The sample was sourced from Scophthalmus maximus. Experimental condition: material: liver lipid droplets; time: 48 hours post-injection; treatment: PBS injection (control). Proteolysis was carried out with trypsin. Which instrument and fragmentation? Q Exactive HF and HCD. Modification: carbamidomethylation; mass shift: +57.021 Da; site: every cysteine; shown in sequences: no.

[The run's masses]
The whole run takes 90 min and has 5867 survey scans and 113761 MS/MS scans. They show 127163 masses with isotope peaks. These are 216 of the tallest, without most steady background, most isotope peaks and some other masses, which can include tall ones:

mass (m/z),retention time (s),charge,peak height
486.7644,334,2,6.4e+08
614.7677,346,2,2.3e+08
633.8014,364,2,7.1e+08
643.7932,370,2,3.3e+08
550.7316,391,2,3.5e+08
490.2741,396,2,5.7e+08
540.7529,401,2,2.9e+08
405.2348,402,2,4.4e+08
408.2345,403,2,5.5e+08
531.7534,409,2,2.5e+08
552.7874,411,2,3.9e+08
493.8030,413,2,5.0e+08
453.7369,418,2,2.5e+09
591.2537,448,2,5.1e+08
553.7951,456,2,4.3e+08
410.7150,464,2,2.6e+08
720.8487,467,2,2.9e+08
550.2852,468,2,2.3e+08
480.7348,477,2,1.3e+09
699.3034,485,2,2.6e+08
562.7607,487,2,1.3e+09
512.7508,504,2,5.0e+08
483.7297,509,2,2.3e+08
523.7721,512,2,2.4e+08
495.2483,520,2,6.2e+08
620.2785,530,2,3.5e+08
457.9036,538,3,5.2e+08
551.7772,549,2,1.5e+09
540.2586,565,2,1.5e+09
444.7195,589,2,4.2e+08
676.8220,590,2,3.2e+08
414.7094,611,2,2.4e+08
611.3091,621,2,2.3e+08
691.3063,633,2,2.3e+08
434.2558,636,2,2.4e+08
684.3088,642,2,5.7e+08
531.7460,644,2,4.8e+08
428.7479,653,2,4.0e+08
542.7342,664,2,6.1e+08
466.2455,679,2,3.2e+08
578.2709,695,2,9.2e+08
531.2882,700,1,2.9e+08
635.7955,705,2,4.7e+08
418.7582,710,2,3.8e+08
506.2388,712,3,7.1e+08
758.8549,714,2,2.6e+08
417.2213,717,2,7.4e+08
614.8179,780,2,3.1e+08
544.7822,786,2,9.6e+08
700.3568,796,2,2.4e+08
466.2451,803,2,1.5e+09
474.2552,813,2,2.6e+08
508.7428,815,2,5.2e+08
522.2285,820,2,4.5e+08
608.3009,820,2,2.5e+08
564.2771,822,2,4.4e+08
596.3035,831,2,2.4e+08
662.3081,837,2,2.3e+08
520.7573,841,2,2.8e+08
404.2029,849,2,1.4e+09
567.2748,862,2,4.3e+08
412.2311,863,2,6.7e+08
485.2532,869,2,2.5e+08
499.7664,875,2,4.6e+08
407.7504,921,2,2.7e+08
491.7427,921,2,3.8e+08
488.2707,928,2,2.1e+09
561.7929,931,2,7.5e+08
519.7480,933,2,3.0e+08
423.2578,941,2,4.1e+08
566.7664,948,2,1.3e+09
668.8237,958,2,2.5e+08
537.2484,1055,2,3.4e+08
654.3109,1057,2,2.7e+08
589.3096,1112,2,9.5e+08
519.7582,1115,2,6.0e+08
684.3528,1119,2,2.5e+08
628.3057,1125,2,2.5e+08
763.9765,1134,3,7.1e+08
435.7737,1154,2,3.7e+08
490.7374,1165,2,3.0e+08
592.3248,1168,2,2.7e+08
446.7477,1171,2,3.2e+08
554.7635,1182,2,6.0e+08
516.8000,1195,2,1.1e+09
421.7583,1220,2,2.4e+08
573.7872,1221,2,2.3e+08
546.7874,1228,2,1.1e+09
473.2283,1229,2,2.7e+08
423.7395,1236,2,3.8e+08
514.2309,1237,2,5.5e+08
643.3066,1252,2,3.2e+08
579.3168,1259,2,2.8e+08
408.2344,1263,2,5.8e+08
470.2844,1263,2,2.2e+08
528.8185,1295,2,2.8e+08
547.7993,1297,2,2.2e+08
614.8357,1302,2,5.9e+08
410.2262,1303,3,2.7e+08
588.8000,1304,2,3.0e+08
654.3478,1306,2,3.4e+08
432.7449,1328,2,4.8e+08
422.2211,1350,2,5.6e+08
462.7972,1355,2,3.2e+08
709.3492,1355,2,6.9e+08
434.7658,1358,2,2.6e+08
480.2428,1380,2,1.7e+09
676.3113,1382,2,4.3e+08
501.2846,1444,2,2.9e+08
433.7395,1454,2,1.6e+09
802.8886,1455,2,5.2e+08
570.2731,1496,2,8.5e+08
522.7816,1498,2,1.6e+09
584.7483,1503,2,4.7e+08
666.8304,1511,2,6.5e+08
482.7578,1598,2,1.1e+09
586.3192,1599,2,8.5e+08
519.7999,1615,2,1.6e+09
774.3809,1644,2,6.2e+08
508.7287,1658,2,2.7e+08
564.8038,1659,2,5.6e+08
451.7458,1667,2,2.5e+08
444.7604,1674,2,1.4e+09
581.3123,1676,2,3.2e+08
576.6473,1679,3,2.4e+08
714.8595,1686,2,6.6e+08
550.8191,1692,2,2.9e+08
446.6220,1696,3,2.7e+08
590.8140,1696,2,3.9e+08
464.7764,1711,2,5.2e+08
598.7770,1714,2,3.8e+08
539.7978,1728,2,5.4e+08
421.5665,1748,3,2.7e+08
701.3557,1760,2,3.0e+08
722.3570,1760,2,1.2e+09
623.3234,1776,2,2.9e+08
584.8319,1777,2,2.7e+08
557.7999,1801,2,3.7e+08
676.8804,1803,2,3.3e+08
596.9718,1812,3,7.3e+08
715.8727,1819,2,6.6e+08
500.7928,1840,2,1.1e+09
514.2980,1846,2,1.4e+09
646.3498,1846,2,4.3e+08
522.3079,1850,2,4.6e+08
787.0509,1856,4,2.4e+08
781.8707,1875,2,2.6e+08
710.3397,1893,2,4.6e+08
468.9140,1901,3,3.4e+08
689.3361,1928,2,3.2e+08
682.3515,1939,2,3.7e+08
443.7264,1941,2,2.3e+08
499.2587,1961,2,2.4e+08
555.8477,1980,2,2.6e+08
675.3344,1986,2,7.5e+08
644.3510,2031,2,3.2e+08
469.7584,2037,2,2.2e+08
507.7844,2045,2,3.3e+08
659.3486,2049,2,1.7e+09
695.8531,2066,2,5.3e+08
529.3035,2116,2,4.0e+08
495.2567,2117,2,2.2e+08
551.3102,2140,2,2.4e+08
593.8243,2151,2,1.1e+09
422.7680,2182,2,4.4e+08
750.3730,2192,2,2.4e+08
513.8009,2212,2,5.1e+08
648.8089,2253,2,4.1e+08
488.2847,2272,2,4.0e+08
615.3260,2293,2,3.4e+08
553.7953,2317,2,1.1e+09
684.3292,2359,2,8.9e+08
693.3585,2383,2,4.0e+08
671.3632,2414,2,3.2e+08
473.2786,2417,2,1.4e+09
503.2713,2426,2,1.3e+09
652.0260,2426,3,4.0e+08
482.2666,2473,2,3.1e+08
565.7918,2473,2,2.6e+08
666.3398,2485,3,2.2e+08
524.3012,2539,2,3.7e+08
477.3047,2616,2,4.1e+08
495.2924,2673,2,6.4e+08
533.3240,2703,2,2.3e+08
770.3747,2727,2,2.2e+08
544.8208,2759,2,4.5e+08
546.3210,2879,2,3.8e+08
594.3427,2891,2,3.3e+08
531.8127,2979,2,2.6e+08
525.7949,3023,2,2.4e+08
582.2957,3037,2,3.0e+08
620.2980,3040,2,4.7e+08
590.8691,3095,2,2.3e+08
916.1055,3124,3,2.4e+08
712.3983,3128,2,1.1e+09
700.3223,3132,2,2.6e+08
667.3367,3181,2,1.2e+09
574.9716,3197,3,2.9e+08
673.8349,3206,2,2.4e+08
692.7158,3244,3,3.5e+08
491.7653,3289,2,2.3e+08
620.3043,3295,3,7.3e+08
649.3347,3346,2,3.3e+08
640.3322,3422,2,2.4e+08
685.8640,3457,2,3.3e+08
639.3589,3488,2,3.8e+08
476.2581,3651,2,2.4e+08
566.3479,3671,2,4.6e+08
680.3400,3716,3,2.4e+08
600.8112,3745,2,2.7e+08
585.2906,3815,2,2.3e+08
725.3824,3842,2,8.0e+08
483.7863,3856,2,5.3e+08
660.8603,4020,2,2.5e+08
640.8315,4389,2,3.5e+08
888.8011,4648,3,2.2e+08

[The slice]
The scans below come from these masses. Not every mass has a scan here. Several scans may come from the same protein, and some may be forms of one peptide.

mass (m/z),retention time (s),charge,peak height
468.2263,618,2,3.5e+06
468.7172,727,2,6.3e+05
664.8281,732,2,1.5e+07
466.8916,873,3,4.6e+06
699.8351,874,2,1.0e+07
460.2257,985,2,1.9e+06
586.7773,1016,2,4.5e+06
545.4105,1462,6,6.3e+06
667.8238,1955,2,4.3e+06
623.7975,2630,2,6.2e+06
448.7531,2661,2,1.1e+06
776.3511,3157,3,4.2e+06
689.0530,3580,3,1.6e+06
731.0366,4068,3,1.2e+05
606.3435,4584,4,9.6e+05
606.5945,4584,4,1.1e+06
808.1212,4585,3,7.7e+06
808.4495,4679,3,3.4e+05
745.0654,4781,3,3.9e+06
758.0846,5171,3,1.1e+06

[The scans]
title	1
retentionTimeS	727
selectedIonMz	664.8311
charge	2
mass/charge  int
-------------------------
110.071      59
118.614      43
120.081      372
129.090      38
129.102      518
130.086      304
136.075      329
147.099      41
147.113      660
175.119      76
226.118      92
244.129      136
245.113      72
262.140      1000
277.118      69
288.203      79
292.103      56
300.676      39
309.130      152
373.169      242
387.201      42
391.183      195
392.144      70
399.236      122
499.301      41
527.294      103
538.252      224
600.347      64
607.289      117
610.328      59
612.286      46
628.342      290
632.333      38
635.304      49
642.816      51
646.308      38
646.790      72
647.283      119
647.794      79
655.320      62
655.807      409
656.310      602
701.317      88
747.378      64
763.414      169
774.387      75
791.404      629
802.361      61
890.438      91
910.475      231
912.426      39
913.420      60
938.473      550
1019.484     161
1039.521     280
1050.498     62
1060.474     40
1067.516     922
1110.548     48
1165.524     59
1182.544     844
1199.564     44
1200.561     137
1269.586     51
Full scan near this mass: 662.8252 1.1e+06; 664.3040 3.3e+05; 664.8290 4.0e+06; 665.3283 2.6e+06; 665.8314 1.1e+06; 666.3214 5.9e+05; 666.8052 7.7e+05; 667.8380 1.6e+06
ID: RIEQTYFEDK - 99%
Protein: Metaxin-2 (mtx2, A0A2U9CDF6)
Peak assignments:
120.08 → imm F
129.10 → y1-H2O
130.09 → y1-NH3
136.08 → imm Y
147.11 → y1
244.13 → y2-H2O
245.11 → y2-NH3
262.14 → y2
277.12 → int(FE)
373.17 → y3-H2O
387.20 → b6-H2O^2
391.18 → y3
392.14 → int(FED)
399.24 → b3
499.30 → a4
527.29 → b4
538.25 → y4
600.35 → a5
610.33 → b5-H2O
628.34 → b5
656.31 → parent-NH3^2
701.32 → y5
763.41 → a6
791.40 → b6
802.36 → y6
910.48 → a7
938.47 → b7
1039.52 → a8
1050.50 → b8-NH3
1067.52 → b8
1165.52 → b9-NH3
1182.54 → b9

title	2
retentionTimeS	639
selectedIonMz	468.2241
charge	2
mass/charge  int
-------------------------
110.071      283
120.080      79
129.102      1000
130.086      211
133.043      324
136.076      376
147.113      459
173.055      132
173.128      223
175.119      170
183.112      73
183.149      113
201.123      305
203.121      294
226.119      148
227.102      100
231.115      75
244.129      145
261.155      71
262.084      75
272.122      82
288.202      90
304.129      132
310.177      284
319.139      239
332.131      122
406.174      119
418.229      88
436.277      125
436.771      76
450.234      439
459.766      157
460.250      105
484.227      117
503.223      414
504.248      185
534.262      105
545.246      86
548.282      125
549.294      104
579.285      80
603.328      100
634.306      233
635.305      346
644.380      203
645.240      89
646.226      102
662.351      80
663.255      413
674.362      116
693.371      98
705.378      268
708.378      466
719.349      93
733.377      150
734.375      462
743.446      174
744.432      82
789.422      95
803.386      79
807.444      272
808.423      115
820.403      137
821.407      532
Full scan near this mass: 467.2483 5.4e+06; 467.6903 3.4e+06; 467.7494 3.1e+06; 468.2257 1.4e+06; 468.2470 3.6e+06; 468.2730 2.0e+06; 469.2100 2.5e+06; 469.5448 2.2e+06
ID: M(+15.99)NAVGWGGK - 90%
Protein: Metaxin-2 (mtx2, A0A2U9CDF6)
Peak assignments:
129.10 → y1-H2O
130.09 → y1-NH3
147.11 → y1
244.13 → y3-NH3
261.16 → y3
262.08 → b2
504.25 → y5
603.33 → y6
674.36 → y7

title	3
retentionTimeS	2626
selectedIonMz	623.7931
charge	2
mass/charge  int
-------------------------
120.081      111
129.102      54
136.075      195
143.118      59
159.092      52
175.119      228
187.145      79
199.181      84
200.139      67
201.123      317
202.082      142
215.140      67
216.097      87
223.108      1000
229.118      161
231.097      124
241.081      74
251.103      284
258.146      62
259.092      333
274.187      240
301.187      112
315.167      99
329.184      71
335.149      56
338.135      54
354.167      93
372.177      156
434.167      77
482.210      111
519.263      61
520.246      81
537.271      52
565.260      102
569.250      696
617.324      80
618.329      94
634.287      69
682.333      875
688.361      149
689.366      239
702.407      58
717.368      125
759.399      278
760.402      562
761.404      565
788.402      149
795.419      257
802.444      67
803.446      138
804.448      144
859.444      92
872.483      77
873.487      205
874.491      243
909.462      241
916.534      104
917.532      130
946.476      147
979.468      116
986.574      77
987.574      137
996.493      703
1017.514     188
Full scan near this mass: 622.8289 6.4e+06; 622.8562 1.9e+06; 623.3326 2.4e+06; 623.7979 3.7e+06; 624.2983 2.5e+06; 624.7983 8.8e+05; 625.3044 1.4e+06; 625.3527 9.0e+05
ID: SYSNLLSFCR - 90%
Protein: Metaxin-2 (mtx2, A0A2U9CDF6)
Peak assignments:
120.08 → imm F
136.08 → imm Y
175.12 → y1
201.12 → int(LS)
202.08 → int(SN)
223.11 → a2
251.10 → b2
315.17 → int(SNL)
335.15 → y2
338.14 → b3
434.17 → b4-H2O
537.27 → a5
565.26 → b5
569.25 → y4
682.33 → y5
795.42 → y6
909.46 → y7
979.47 → y8-NH3
996.49 → y8

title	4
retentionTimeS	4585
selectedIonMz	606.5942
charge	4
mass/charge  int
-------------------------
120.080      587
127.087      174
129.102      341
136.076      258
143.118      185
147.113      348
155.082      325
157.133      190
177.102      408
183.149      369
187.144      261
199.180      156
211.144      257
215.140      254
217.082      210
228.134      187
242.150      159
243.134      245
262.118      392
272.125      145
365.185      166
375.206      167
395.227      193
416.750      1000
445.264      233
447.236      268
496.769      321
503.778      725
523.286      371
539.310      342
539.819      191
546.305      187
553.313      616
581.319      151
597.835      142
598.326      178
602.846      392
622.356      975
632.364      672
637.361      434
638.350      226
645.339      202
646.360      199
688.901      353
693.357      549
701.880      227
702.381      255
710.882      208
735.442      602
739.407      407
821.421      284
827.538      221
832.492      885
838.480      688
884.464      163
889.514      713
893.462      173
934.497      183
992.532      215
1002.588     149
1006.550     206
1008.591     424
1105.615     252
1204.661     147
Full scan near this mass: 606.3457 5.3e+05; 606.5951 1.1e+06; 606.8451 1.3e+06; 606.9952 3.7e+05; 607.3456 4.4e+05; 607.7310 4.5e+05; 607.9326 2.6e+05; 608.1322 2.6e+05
ID: IPFIHVGNQVVSELGPIVQFTK selected as M+1 - 99%
Protein: Metaxin-2 (mtx2, A0A2U9CDF6)
Peak assignments:
120.08 → imm F
127.09 → int(GP-CO)
129.10 → y1-H2O
147.11 → y1
155.08 → int(GP)
183.15 → a2
211.14 → b2
215.14 → int(EL-CO)
217.08 → int(SE)
228.13 → int(QV)
243.13 → int(EL)
395.23 → y3
416.75 → y7^2
445.26 → y8^2
503.78 → b9^2
523.29 → y4
553.31 → b10^2
602.85 → b11^2
622.36 → y5
637.36 → b12-H2O^2
646.36 → b12^2
701.88 → b13-H2O^2
702.38 → b13-H2O^2+i
710.88 → b13^2
735.44 → y6
832.49 → y7
889.51 → y8
1002.59 → y9
1006.55 → b9
1105.62 → b10

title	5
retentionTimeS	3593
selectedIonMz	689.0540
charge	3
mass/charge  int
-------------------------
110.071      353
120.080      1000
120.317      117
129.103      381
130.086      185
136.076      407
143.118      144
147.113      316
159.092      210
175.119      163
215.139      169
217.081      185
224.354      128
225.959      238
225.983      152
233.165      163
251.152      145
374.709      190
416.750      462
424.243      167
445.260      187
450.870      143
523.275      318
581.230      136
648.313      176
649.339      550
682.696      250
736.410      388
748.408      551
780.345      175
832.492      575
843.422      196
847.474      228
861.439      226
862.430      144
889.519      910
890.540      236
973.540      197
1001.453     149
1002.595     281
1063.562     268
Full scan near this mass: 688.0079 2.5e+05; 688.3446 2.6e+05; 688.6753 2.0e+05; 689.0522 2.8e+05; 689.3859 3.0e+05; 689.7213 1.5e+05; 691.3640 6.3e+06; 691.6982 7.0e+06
ID: IHVGNQVVSELGPIVQFTK - 90%
Protein: Metaxin-2 (mtx2, A0A2U9CDF6)
Peak assignments:
110.07 → imm H
120.08 → imm F
129.10 → y1-H2O
130.09 → y1-NH3
147.11 → y1
217.08 → int(SE)
251.15 → b2
374.71 → b7^2
416.75 → y7^2
424.24 → b8^2
445.26 → y8^2
523.28 → b10-H2O^2
649.34 → b6
748.41 → b7
832.49 → y7
847.47 → b8
889.52 → y8
1002.60 → y9
1063.56 → b10

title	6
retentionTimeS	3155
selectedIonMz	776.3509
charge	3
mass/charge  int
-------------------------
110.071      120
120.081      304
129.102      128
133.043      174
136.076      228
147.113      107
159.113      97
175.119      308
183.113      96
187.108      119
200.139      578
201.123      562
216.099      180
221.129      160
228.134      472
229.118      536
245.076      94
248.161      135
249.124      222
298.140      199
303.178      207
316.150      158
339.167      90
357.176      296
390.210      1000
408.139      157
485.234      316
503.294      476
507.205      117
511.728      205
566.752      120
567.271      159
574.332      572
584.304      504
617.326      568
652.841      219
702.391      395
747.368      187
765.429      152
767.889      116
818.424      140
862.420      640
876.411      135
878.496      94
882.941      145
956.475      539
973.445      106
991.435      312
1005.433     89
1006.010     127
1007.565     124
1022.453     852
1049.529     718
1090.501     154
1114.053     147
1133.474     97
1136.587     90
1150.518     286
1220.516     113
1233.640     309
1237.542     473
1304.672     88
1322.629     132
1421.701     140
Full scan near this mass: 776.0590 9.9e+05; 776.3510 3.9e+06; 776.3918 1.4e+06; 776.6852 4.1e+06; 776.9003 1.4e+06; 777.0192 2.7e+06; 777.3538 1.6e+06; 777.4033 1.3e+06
ID: NLEQVYEDVSQCCQALSQR - 99%
Protein: Metaxin-2 (mtx2, A0A2U9CDF6)
Peak assignments:
133.04 → imm C(cam)
136.08 → imm Y
159.11 → int(VS-CO)
175.12 → y1
183.11 → int(LS-H2O)
187.11 → int(VS)
200.14 → a2
201.12 → int(LS)
216.10 → int(SQ)
228.13 → b2
245.08 → int(ED)
303.18 → y2
339.17 → b3-H2O
357.18 → b3
390.21 → y3
408.14 → int(YED)
485.23 → b4
503.29 → y4
507.21 → int(VYED)
511.73 → y8^2
566.75 → y9-H2O^2
574.33 → y5
584.30 → b5
702.39 → y6
747.37 → b6
862.42 → y7
876.41 → b7
991.44 → b8
1005.43 → y8-NH3
1022.45 → y8
1090.50 → b9
1133.47 → y9-NH3
1150.52 → y9
1220.52 → y10-NH3
1237.54 → y10
Further peaks fit a co-eluting peptide: TFAPEEISAM(+15.99)VLTK [z=2] - y1 147.11, y2 248.16, b2 249.12, y8 878.50, y10 1136.59, y11 1233.64, y12 1304.67

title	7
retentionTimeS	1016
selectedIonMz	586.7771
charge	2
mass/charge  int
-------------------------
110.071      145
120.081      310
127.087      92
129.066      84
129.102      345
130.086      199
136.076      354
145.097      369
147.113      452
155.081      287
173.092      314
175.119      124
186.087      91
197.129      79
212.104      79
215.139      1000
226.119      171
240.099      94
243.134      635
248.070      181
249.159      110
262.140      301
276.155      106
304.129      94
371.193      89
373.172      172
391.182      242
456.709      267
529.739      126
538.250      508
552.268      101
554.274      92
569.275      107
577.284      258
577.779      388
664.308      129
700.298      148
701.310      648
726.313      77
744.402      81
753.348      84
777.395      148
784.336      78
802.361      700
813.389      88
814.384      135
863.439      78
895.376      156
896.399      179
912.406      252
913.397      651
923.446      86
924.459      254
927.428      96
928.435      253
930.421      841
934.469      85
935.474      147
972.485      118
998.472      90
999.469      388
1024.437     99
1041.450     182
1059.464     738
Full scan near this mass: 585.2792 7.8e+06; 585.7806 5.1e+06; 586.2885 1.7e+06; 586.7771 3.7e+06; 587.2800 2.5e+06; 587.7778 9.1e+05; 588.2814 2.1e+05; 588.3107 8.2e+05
Relative to scan 1, this peptide measures about 156.11 Da lighter. Recurring here: scan 1's y1, y2, y3, y4, y5 and y6. Moved by the same mass: that scan's b3 to 243.13 (b2 here), b4 to 371.19 (b3 here).
ID: IEQTYFEDK - 99%
Protein: Metaxin-2 (mtx2, A0A2U9CDF6)
Peak assignments:
120.08 → imm F
129.10 → y1-H2O
130.09 → y1-NH3
136.08 → imm Y
147.11 → y1
215.14 → a2
243.13 → b2
262.14 → y2
371.19 → b3
373.17 → y3-H2O
391.18 → y3
456.71 → y7-H2O^2
538.25 → y4
701.31 → y5
802.36 → y6
912.41 → y7-H2O
913.40 → y7-NH3
930.42 → y7
1041.45 → y8-H2O
1059.46 → y8

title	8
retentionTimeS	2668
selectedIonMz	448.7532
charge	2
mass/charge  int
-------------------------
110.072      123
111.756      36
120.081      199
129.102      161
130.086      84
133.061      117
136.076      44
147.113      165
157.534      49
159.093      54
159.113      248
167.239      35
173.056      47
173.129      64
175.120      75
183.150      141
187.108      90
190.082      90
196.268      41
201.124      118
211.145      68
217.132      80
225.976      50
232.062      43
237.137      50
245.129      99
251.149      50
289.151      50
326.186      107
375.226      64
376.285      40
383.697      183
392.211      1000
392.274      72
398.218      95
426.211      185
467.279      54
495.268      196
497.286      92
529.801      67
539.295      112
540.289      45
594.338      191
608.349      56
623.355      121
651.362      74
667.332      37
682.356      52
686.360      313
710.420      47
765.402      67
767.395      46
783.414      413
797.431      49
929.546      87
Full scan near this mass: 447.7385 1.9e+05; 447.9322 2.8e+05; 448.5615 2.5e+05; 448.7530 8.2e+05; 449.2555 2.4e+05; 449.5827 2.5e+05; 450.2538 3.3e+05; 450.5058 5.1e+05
ID: IPFIHVGN - 99%
Protein: Metaxin-2 (mtx2, A0A2U9CDF6)
Peak assignments:
110.07 → imm H
120.08 → imm F
133.06 → y1
173.06 → y2-NH3
183.15 → a2
190.08 → y2
211.15 → b2
217.13 → int(PF-CO)
237.14 → int(HV)
245.13 → int(PF)
251.15 → int(IH)
289.15 → y3
383.70 → y7-NH3^2
392.21 → y7^2
398.22 → int(FIH)
426.21 → y4
495.27 → int(PFIH)
497.29 → int(FIHV)
539.30 → y5
594.34 → int(PFIHV)
608.35 → b5
651.36 → int(PFIHVG)
686.36 → y6
783.41 → y7

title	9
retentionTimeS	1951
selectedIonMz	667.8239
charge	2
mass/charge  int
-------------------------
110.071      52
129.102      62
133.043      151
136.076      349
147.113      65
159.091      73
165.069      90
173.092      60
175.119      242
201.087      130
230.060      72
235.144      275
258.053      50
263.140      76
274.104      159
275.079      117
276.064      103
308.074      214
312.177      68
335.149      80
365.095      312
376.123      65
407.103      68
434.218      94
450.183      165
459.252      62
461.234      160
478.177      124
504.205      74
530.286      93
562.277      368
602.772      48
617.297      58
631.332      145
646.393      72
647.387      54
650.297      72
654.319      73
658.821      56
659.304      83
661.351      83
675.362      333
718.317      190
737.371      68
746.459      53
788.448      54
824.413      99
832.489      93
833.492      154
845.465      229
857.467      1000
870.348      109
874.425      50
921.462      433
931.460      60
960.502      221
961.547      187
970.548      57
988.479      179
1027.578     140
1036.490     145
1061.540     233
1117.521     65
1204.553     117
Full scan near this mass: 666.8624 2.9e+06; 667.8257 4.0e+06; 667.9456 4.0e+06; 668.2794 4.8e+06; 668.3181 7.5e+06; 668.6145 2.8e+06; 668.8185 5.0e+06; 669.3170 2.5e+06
ID: M(+15.99)CGLPVQVVCR - 99%
Protein: Metaxin-2 (mtx2, A0A2U9CDF6)
Peak assignments:
133.04 → imm C(cam)
175.12 → y1
308.07 → b2
335.15 → y2
365.10 → b3
434.22 → y3
450.18 → a4
478.18 → b4
658.82 → parent-H2O^2
659.30 → parent-NH3^2
661.35 → y5
857.47 → y7
970.55 → y8
1027.58 → y9
Further peaks fit a co-eluting peptide: VYCDMESEGGGWTAFHR [z=3] - b2 263.14, y2 312.18, y4 530.29, y5 631.33, y8 931.46, y9 988.48, y10 1117.52, y11 1204.55

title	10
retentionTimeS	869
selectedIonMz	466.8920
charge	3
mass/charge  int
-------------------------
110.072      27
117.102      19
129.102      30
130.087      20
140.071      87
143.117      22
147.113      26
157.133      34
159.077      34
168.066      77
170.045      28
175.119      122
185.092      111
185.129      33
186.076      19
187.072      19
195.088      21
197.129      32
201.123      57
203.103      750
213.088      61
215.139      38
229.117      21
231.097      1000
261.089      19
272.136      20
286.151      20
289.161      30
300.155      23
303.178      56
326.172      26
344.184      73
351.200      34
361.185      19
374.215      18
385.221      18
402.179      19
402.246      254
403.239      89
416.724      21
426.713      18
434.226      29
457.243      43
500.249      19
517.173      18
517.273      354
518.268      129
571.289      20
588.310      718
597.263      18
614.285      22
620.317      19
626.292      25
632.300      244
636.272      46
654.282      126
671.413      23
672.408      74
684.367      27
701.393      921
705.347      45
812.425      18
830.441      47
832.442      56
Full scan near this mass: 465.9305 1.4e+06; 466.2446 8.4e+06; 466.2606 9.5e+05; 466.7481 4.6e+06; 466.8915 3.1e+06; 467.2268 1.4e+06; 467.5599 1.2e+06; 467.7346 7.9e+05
ID: GHSLSDGLDDVQR - 99%
Protein: Metaxin-2 (mtx2, A0A2U9CDF6)
Peak assignments:
110.07 → imm H
175.12 → y1
195.09 → b2
286.15 → y2-NH3
303.18 → y2
385.22 → y3-NH3
402.25 → y3
500.25 → y4-NH3
517.27 → y4
597.26 → b6
614.29 → y5-H2O
626.29 → a7
632.30 → y5
636.27 → b7-H2O
654.28 → b7
Further peaks fit a co-eluting peptide: TEIADLNR [z=2] - b2 231.10, y2 289.16, b3 344.18, y5 588.31, y6 701.39, y7 830.44

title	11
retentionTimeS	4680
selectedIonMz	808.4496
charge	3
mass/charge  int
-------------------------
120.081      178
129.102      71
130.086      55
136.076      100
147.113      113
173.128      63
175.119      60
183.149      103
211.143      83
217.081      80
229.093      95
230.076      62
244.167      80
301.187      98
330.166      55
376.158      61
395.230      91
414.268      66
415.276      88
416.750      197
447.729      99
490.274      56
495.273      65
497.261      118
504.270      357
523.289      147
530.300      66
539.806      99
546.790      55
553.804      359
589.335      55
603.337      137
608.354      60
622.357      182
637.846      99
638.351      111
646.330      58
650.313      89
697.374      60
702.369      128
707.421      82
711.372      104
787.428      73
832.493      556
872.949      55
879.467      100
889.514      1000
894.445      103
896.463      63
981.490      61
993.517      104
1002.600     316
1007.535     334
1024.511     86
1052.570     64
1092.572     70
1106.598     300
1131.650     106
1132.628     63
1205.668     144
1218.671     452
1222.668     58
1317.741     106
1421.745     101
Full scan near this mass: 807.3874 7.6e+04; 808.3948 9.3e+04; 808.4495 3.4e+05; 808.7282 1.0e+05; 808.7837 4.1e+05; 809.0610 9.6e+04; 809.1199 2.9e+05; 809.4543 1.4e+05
Compared with scan 5, this peptide measures about 358.19 Da heavier. The peaks in common include scan 5's y1, y7, y7^2, y8 and y9. Shifted by that mass, divided by the ion's charge: scan 5's b6 to 1007.54 (b9 here), b7 to 1106.60 (b10 here), b7^2 to 553.80 (b10^2 here), b8 to 1205.67 (b11 here), b8^2 to 603.34 (b11^2 here).
ID: IPFIHVGN(+0.98)QVVSELGPIVQFTK - 95%
Protein: Metaxin-2 (mtx2, A0A2U9CDF6)
Peak assignments:
120.08 → imm F
129.10 → y1-H2O
130.09 → y1-NH3
147.11 → y1
183.15 → a2
211.14 → b2
217.08 → int(SE)
330.17 → int(SEL)
395.23 → y3
416.75 → y7^2
495.27 → int(PFIH)
504.27 → b9^2
523.29 → y4
553.80 → b10^2
603.34 → b11^2
608.35 → b5
622.36 → y5
637.85 → b12-H2O^2
638.35 → b12-H2O^2+i
702.37 → b13-H2O^2
707.42 → b6
711.37 → b13^2
787.43 → b15-H2O^2
832.49 → y7
879.47 → b8
889.51 → y8
1002.60 → y9
1007.54 → b9
1106.60 → b10
1131.65 → y10
1205.67 → b11
1218.67 → y11
1317.74 → y12
1421.75 → b13

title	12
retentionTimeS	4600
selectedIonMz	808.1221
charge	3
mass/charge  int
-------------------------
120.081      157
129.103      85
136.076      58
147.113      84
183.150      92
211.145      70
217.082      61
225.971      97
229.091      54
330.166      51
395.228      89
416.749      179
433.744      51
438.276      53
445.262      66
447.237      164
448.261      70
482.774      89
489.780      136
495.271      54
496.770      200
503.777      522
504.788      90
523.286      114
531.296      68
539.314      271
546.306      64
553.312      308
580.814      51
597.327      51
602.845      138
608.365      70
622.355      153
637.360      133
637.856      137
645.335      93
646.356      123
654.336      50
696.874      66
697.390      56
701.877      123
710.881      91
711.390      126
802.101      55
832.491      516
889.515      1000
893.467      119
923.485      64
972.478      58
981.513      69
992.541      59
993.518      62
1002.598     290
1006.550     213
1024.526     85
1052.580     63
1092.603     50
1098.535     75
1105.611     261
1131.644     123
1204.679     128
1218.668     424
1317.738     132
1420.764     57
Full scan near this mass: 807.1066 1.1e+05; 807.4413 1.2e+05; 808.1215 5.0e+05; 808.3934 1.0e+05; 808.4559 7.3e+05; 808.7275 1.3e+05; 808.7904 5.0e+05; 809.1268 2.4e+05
Relative to scan 11, this peptide measures about 0.98 Da lighter. Shared peaks include that scan's y5, y7, y7^2, y8, y9, y10, y11 and y12. Moved by the same mass, divided by the ion's charge: scan 11's b9 to 1006.55, b9^2 to 503.78, b10 to 1105.61, b10^2 to 553.31, b11 to 1204.68.
ID: IPFIHVGNQVVSELGPIVQFTK - 99%
Protein: Metaxin-2 (mtx2, A0A2U9CDF6)
Peak assignments:
120.08 → imm F
129.10 → y1-H2O
147.11 → y1
183.15 → a2
211.15 → b2
217.08 → int(SE)
330.17 → int(SEL)
395.23 → y3
416.75 → y7^2
445.26 → y8^2
495.27 → b9-NH3^2
503.78 → b9^2
523.29 → y4
553.31 → b10^2
602.85 → b11^2
622.36 → y5
637.36 → b12-H2O^2
637.86 → b12-NH3^2
646.36 → b12^2
701.88 → b13-H2O^2
710.88 → b13^2
832.49 → y7
889.52 → y8
1002.60 → y9
1006.55 → b9
1105.61 → b10
1131.64 → y10
1204.68 → b11
1218.67 → y11
1317.74 → y12
1420.76 → b13

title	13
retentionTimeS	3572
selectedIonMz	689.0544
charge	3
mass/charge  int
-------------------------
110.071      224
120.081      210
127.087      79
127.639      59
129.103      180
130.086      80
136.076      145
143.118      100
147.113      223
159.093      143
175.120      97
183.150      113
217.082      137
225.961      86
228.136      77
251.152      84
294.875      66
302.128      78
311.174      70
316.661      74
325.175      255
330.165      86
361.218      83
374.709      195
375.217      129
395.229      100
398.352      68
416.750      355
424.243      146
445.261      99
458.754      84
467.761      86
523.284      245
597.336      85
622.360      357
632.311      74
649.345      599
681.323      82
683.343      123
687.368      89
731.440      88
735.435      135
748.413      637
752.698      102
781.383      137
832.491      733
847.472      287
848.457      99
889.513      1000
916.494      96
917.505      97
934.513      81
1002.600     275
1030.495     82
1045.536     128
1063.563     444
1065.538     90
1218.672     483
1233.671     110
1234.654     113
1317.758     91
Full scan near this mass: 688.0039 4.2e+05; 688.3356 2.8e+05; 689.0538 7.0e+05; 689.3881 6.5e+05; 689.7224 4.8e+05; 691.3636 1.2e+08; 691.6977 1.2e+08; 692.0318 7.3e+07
The same precursor as scan 5 and at about the same time. The peaks in common include scan 5's b8^2, b10, y1, y7, y7^2, y8, y8^2 and y9.
ID: IHVGNQVVSELGPIVQFTK - 99%
Protein: Metaxin-2 (mtx2, A0A2U9CDF6)
Peak assignments:
110.07 → imm H
120.08 → imm F
129.10 → y1-H2O
130.09 → y1-NH3
147.11 → y1
217.08 → int(SE)
228.14 → int(QV)
251.15 → b2
316.66 → b6-NH3^2
325.18 → b6^2
330.17 → int(SEL)
374.71 → b7^2
395.23 → y3
416.75 → y7^2
424.24 → b8^2
445.26 → y8^2
458.75 → b9-H2O^2
467.76 → b9^2
523.28 → y4
622.36 → y5
632.31 → b6-NH3
649.35 → b6
735.44 → y6
748.41 → b7
832.49 → y7
847.47 → b8
889.51 → y8
916.49 → b9-H2O
917.51 → b9-H2O+i
934.51 → b9
1002.60 → y9
1045.54 → b10-H2O
1063.56 → b10
1218.67 → y11
1233.67 → b12
1317.76 → y12

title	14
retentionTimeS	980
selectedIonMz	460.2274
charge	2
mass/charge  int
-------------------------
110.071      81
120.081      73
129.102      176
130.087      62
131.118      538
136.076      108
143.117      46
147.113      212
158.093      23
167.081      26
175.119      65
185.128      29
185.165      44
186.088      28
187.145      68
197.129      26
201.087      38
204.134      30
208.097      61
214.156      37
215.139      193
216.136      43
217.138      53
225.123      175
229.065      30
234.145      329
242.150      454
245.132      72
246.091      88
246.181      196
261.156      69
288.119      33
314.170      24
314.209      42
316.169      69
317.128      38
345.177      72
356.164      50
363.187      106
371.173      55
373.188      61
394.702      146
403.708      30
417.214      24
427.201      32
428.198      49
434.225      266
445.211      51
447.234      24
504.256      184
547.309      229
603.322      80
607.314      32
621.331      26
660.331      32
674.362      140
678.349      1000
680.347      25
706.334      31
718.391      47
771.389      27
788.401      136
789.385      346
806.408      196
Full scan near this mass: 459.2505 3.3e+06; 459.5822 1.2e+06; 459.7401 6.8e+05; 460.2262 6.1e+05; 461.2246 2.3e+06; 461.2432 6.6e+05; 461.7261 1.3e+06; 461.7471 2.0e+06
Compared with scan 2, this peptide measures about 15.99 Da lighter. Recurring here: scan 2's y1, y3, y5, y6 and y7. Moved by the same mass: that scan's b2 to 246.09.
ID: MNAVGWGGK - 99%
Protein: Metaxin-2 (mtx2, A0A2U9CDF6)
Peak assignments:
129.10 → y1-H2O
130.09 → y1-NH3
147.11 → y1
204.13 → y2
229.07 → b2-NH3
246.09 → b2
261.16 → y3
317.13 → b3
394.70 → y8^2
447.23 → y4
504.26 → y5
603.32 → y6
674.36 → y7
771.39 → y8-NH3
788.40 → y8

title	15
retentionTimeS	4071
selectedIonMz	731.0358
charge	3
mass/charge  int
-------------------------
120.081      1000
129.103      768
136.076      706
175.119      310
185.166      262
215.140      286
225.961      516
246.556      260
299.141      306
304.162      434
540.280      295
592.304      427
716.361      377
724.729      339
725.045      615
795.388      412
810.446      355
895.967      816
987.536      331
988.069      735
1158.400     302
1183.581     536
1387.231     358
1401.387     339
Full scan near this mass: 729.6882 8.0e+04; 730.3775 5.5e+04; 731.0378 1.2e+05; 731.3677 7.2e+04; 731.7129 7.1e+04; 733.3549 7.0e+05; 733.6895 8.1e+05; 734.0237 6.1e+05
ID: unknown

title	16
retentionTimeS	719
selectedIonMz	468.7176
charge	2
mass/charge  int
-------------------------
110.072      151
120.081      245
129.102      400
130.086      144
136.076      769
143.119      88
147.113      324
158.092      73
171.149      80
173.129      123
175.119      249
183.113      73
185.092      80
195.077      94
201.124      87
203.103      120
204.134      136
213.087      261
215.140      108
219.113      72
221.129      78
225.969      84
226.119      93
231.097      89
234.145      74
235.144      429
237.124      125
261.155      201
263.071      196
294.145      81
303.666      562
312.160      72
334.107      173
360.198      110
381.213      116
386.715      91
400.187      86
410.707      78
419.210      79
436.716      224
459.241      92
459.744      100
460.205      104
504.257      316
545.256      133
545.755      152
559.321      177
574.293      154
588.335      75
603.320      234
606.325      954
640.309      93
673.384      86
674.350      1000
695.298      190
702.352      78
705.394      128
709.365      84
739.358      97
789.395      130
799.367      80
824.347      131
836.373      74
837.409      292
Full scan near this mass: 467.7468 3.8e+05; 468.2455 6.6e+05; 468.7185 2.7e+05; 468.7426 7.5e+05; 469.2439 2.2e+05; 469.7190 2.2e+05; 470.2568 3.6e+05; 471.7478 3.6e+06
Relative to scan 2, this peptide measures about 0.99 Da heavier. Recurring here: scan 2's y1, y3, y5 and y6. Moved by the same mass: that scan's b2 to 263.07.
ID: M(+15.99)N(+0.98)AVGWGGK - 99%
Protein: Metaxin-2 (mtx2, A0A2U9CDF6)
Peak assignments:
129.10 → y1-H2O
130.09 → y1-NH3
147.11 → y1
204.13 → y2
261.16 → y3
263.07 → b2
334.11 → b3
436.72 → parent-CH4SO^2
460.21 → parent-NH3^2
504.26 → y5
603.32 → y6
789.40 → y8

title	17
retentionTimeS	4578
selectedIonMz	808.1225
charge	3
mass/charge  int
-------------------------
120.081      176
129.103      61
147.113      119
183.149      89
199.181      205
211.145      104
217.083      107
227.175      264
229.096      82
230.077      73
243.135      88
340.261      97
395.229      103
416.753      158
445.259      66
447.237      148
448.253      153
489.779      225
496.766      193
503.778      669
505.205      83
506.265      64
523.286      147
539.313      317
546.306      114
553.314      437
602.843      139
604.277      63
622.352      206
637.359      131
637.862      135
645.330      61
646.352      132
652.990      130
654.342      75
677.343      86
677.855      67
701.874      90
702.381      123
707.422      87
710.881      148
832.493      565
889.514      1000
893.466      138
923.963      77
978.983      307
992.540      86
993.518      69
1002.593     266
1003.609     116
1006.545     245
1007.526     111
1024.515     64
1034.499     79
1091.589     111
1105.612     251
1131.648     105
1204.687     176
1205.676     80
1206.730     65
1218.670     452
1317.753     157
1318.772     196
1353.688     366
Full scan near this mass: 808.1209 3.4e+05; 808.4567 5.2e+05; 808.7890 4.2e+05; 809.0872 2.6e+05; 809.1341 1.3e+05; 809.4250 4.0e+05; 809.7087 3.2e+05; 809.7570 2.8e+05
The same precursor as scan 12 and at about the same time. Recurring here: that scan's y7, y7^2, y8, y8^2, y9, y10, y11 and y12.
ID: IPFIHVGNQVVSELGPIVQFTK - 99%
Protein: Metaxin-2 (mtx2, A0A2U9CDF6)
Peak assignments:
120.08 → imm F
129.10 → y1-H2O
147.11 → y1
183.15 → a2
211.15 → b2
217.08 → int(SE)
243.14 → int(EL)
395.23 → y3
416.75 → y7^2
445.26 → y8^2
503.78 → b9^2
506.27 → y4-NH3
523.29 → y4
553.31 → b10^2
602.84 → b11^2
622.35 → y5
637.36 → b12-H2O^2
637.86 → b12-H2O^2+i
646.35 → b12^2
701.87 → b13-H2O^2
702.38 → b13-NH3^2
707.42 → b6
710.88 → b13^2
832.49 → y7
889.51 → y8
1002.59 → y9
1006.55 → b9
1105.61 → b10
1131.65 → y10
1204.69 → b11
1218.67 → y11
1317.75 → y12

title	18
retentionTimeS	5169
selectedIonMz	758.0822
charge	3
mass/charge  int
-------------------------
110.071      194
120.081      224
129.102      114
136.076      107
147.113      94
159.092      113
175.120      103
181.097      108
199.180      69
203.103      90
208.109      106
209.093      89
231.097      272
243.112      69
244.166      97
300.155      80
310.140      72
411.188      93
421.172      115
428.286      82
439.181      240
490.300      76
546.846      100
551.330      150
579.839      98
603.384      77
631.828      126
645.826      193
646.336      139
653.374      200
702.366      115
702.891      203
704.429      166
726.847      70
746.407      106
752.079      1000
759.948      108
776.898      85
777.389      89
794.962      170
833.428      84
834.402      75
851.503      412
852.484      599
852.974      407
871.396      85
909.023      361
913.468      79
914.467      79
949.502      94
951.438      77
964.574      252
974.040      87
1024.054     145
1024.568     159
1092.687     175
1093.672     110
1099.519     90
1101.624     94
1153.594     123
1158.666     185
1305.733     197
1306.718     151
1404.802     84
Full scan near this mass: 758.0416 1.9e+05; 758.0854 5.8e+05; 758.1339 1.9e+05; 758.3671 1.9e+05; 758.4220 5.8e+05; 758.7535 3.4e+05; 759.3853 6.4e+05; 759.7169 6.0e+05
ID: QPTELDALVFGHLFTILTTR - 99%
Protein: Metaxin-2 (mtx2, A0A2U9CDF6)
Peak assignments:
110.07 → imm H
120.08 → imm F
175.12 → y1
203.10 → int(TT)
208.11 → b2-H2O
209.09 → b2-NH3
231.10 → int(TE)
300.16 → int(LDA)
310.14 → b3-NH3
439.18 → b4-NH3
490.30 → y4
551.33 → y9^2
579.84 → y10^2
603.38 → y5
645.83 → b12-H2O^2
653.37 → y11^2
702.37 → b13-H2O^2
702.89 → y12^2
704.43 → y6
752.08 → parent-H2O^3
794.96 → y14^2
851.50 → y7
852.48 → y15^2
909.02 → y16^2
949.50 → b9-H2O
964.57 → y8
1024.05 → y18^2
1101.62 → y9
1153.59 → b11-H2O
1158.67 → y10
1305.73 → y11
1404.80 → y12

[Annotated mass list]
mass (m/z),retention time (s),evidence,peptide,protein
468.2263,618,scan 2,M(+15.99)NAVGWGGK,mtx2
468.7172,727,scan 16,M(+15.99)N(+0.98)AVGWGGK,mtx2
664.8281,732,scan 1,RIEQTYFEDK,mtx2
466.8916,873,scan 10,GHSLSDGLDDVQR,mtx2
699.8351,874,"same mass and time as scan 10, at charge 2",GHSLSDGLDDVQR,mtx2
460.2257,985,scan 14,MNAVGWGGK,mtx2
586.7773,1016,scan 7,IEQTYFEDK,mtx2
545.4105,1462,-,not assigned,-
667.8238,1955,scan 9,M(+15.99)CGLPVQVVCR,mtx2
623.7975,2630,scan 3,SYSNLLSFCR,mtx2
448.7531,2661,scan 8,IPFIHVGN,mtx2
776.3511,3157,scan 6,NLEQVYEDVSQCCQALSQR,mtx2
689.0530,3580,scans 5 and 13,IHVGNQVVSELGPIVQFTK,mtx2
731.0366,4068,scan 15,not assigned,-
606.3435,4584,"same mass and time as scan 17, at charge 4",IPFIHVGNQVVSELGPIVQFTK,mtx2
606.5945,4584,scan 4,IPFIHVGNQVVSELGPIVQFTK selected as M+1,mtx2
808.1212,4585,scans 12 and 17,IPFIHVGNQVVSELGPIVQFTK,mtx2
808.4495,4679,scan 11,IPFIHVGN(+0.98)QVVSELGPIVQFTK,mtx2
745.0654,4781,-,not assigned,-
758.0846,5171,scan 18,QPTELDALVFGHLFTILTTR,mtx2

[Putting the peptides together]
- Scans 1, 2, 3, 4, 5, 6, 7, 8, 9, 10, 11, 12, 13, 14, 16, 17 and 18: 11 peptides of Metaxin-2 (mtx2, A0A2U9CDF6). These scans cover residues 50-60, 72-93, 96-108, 169-196, 207-226 and 238-257 of its 259 residues.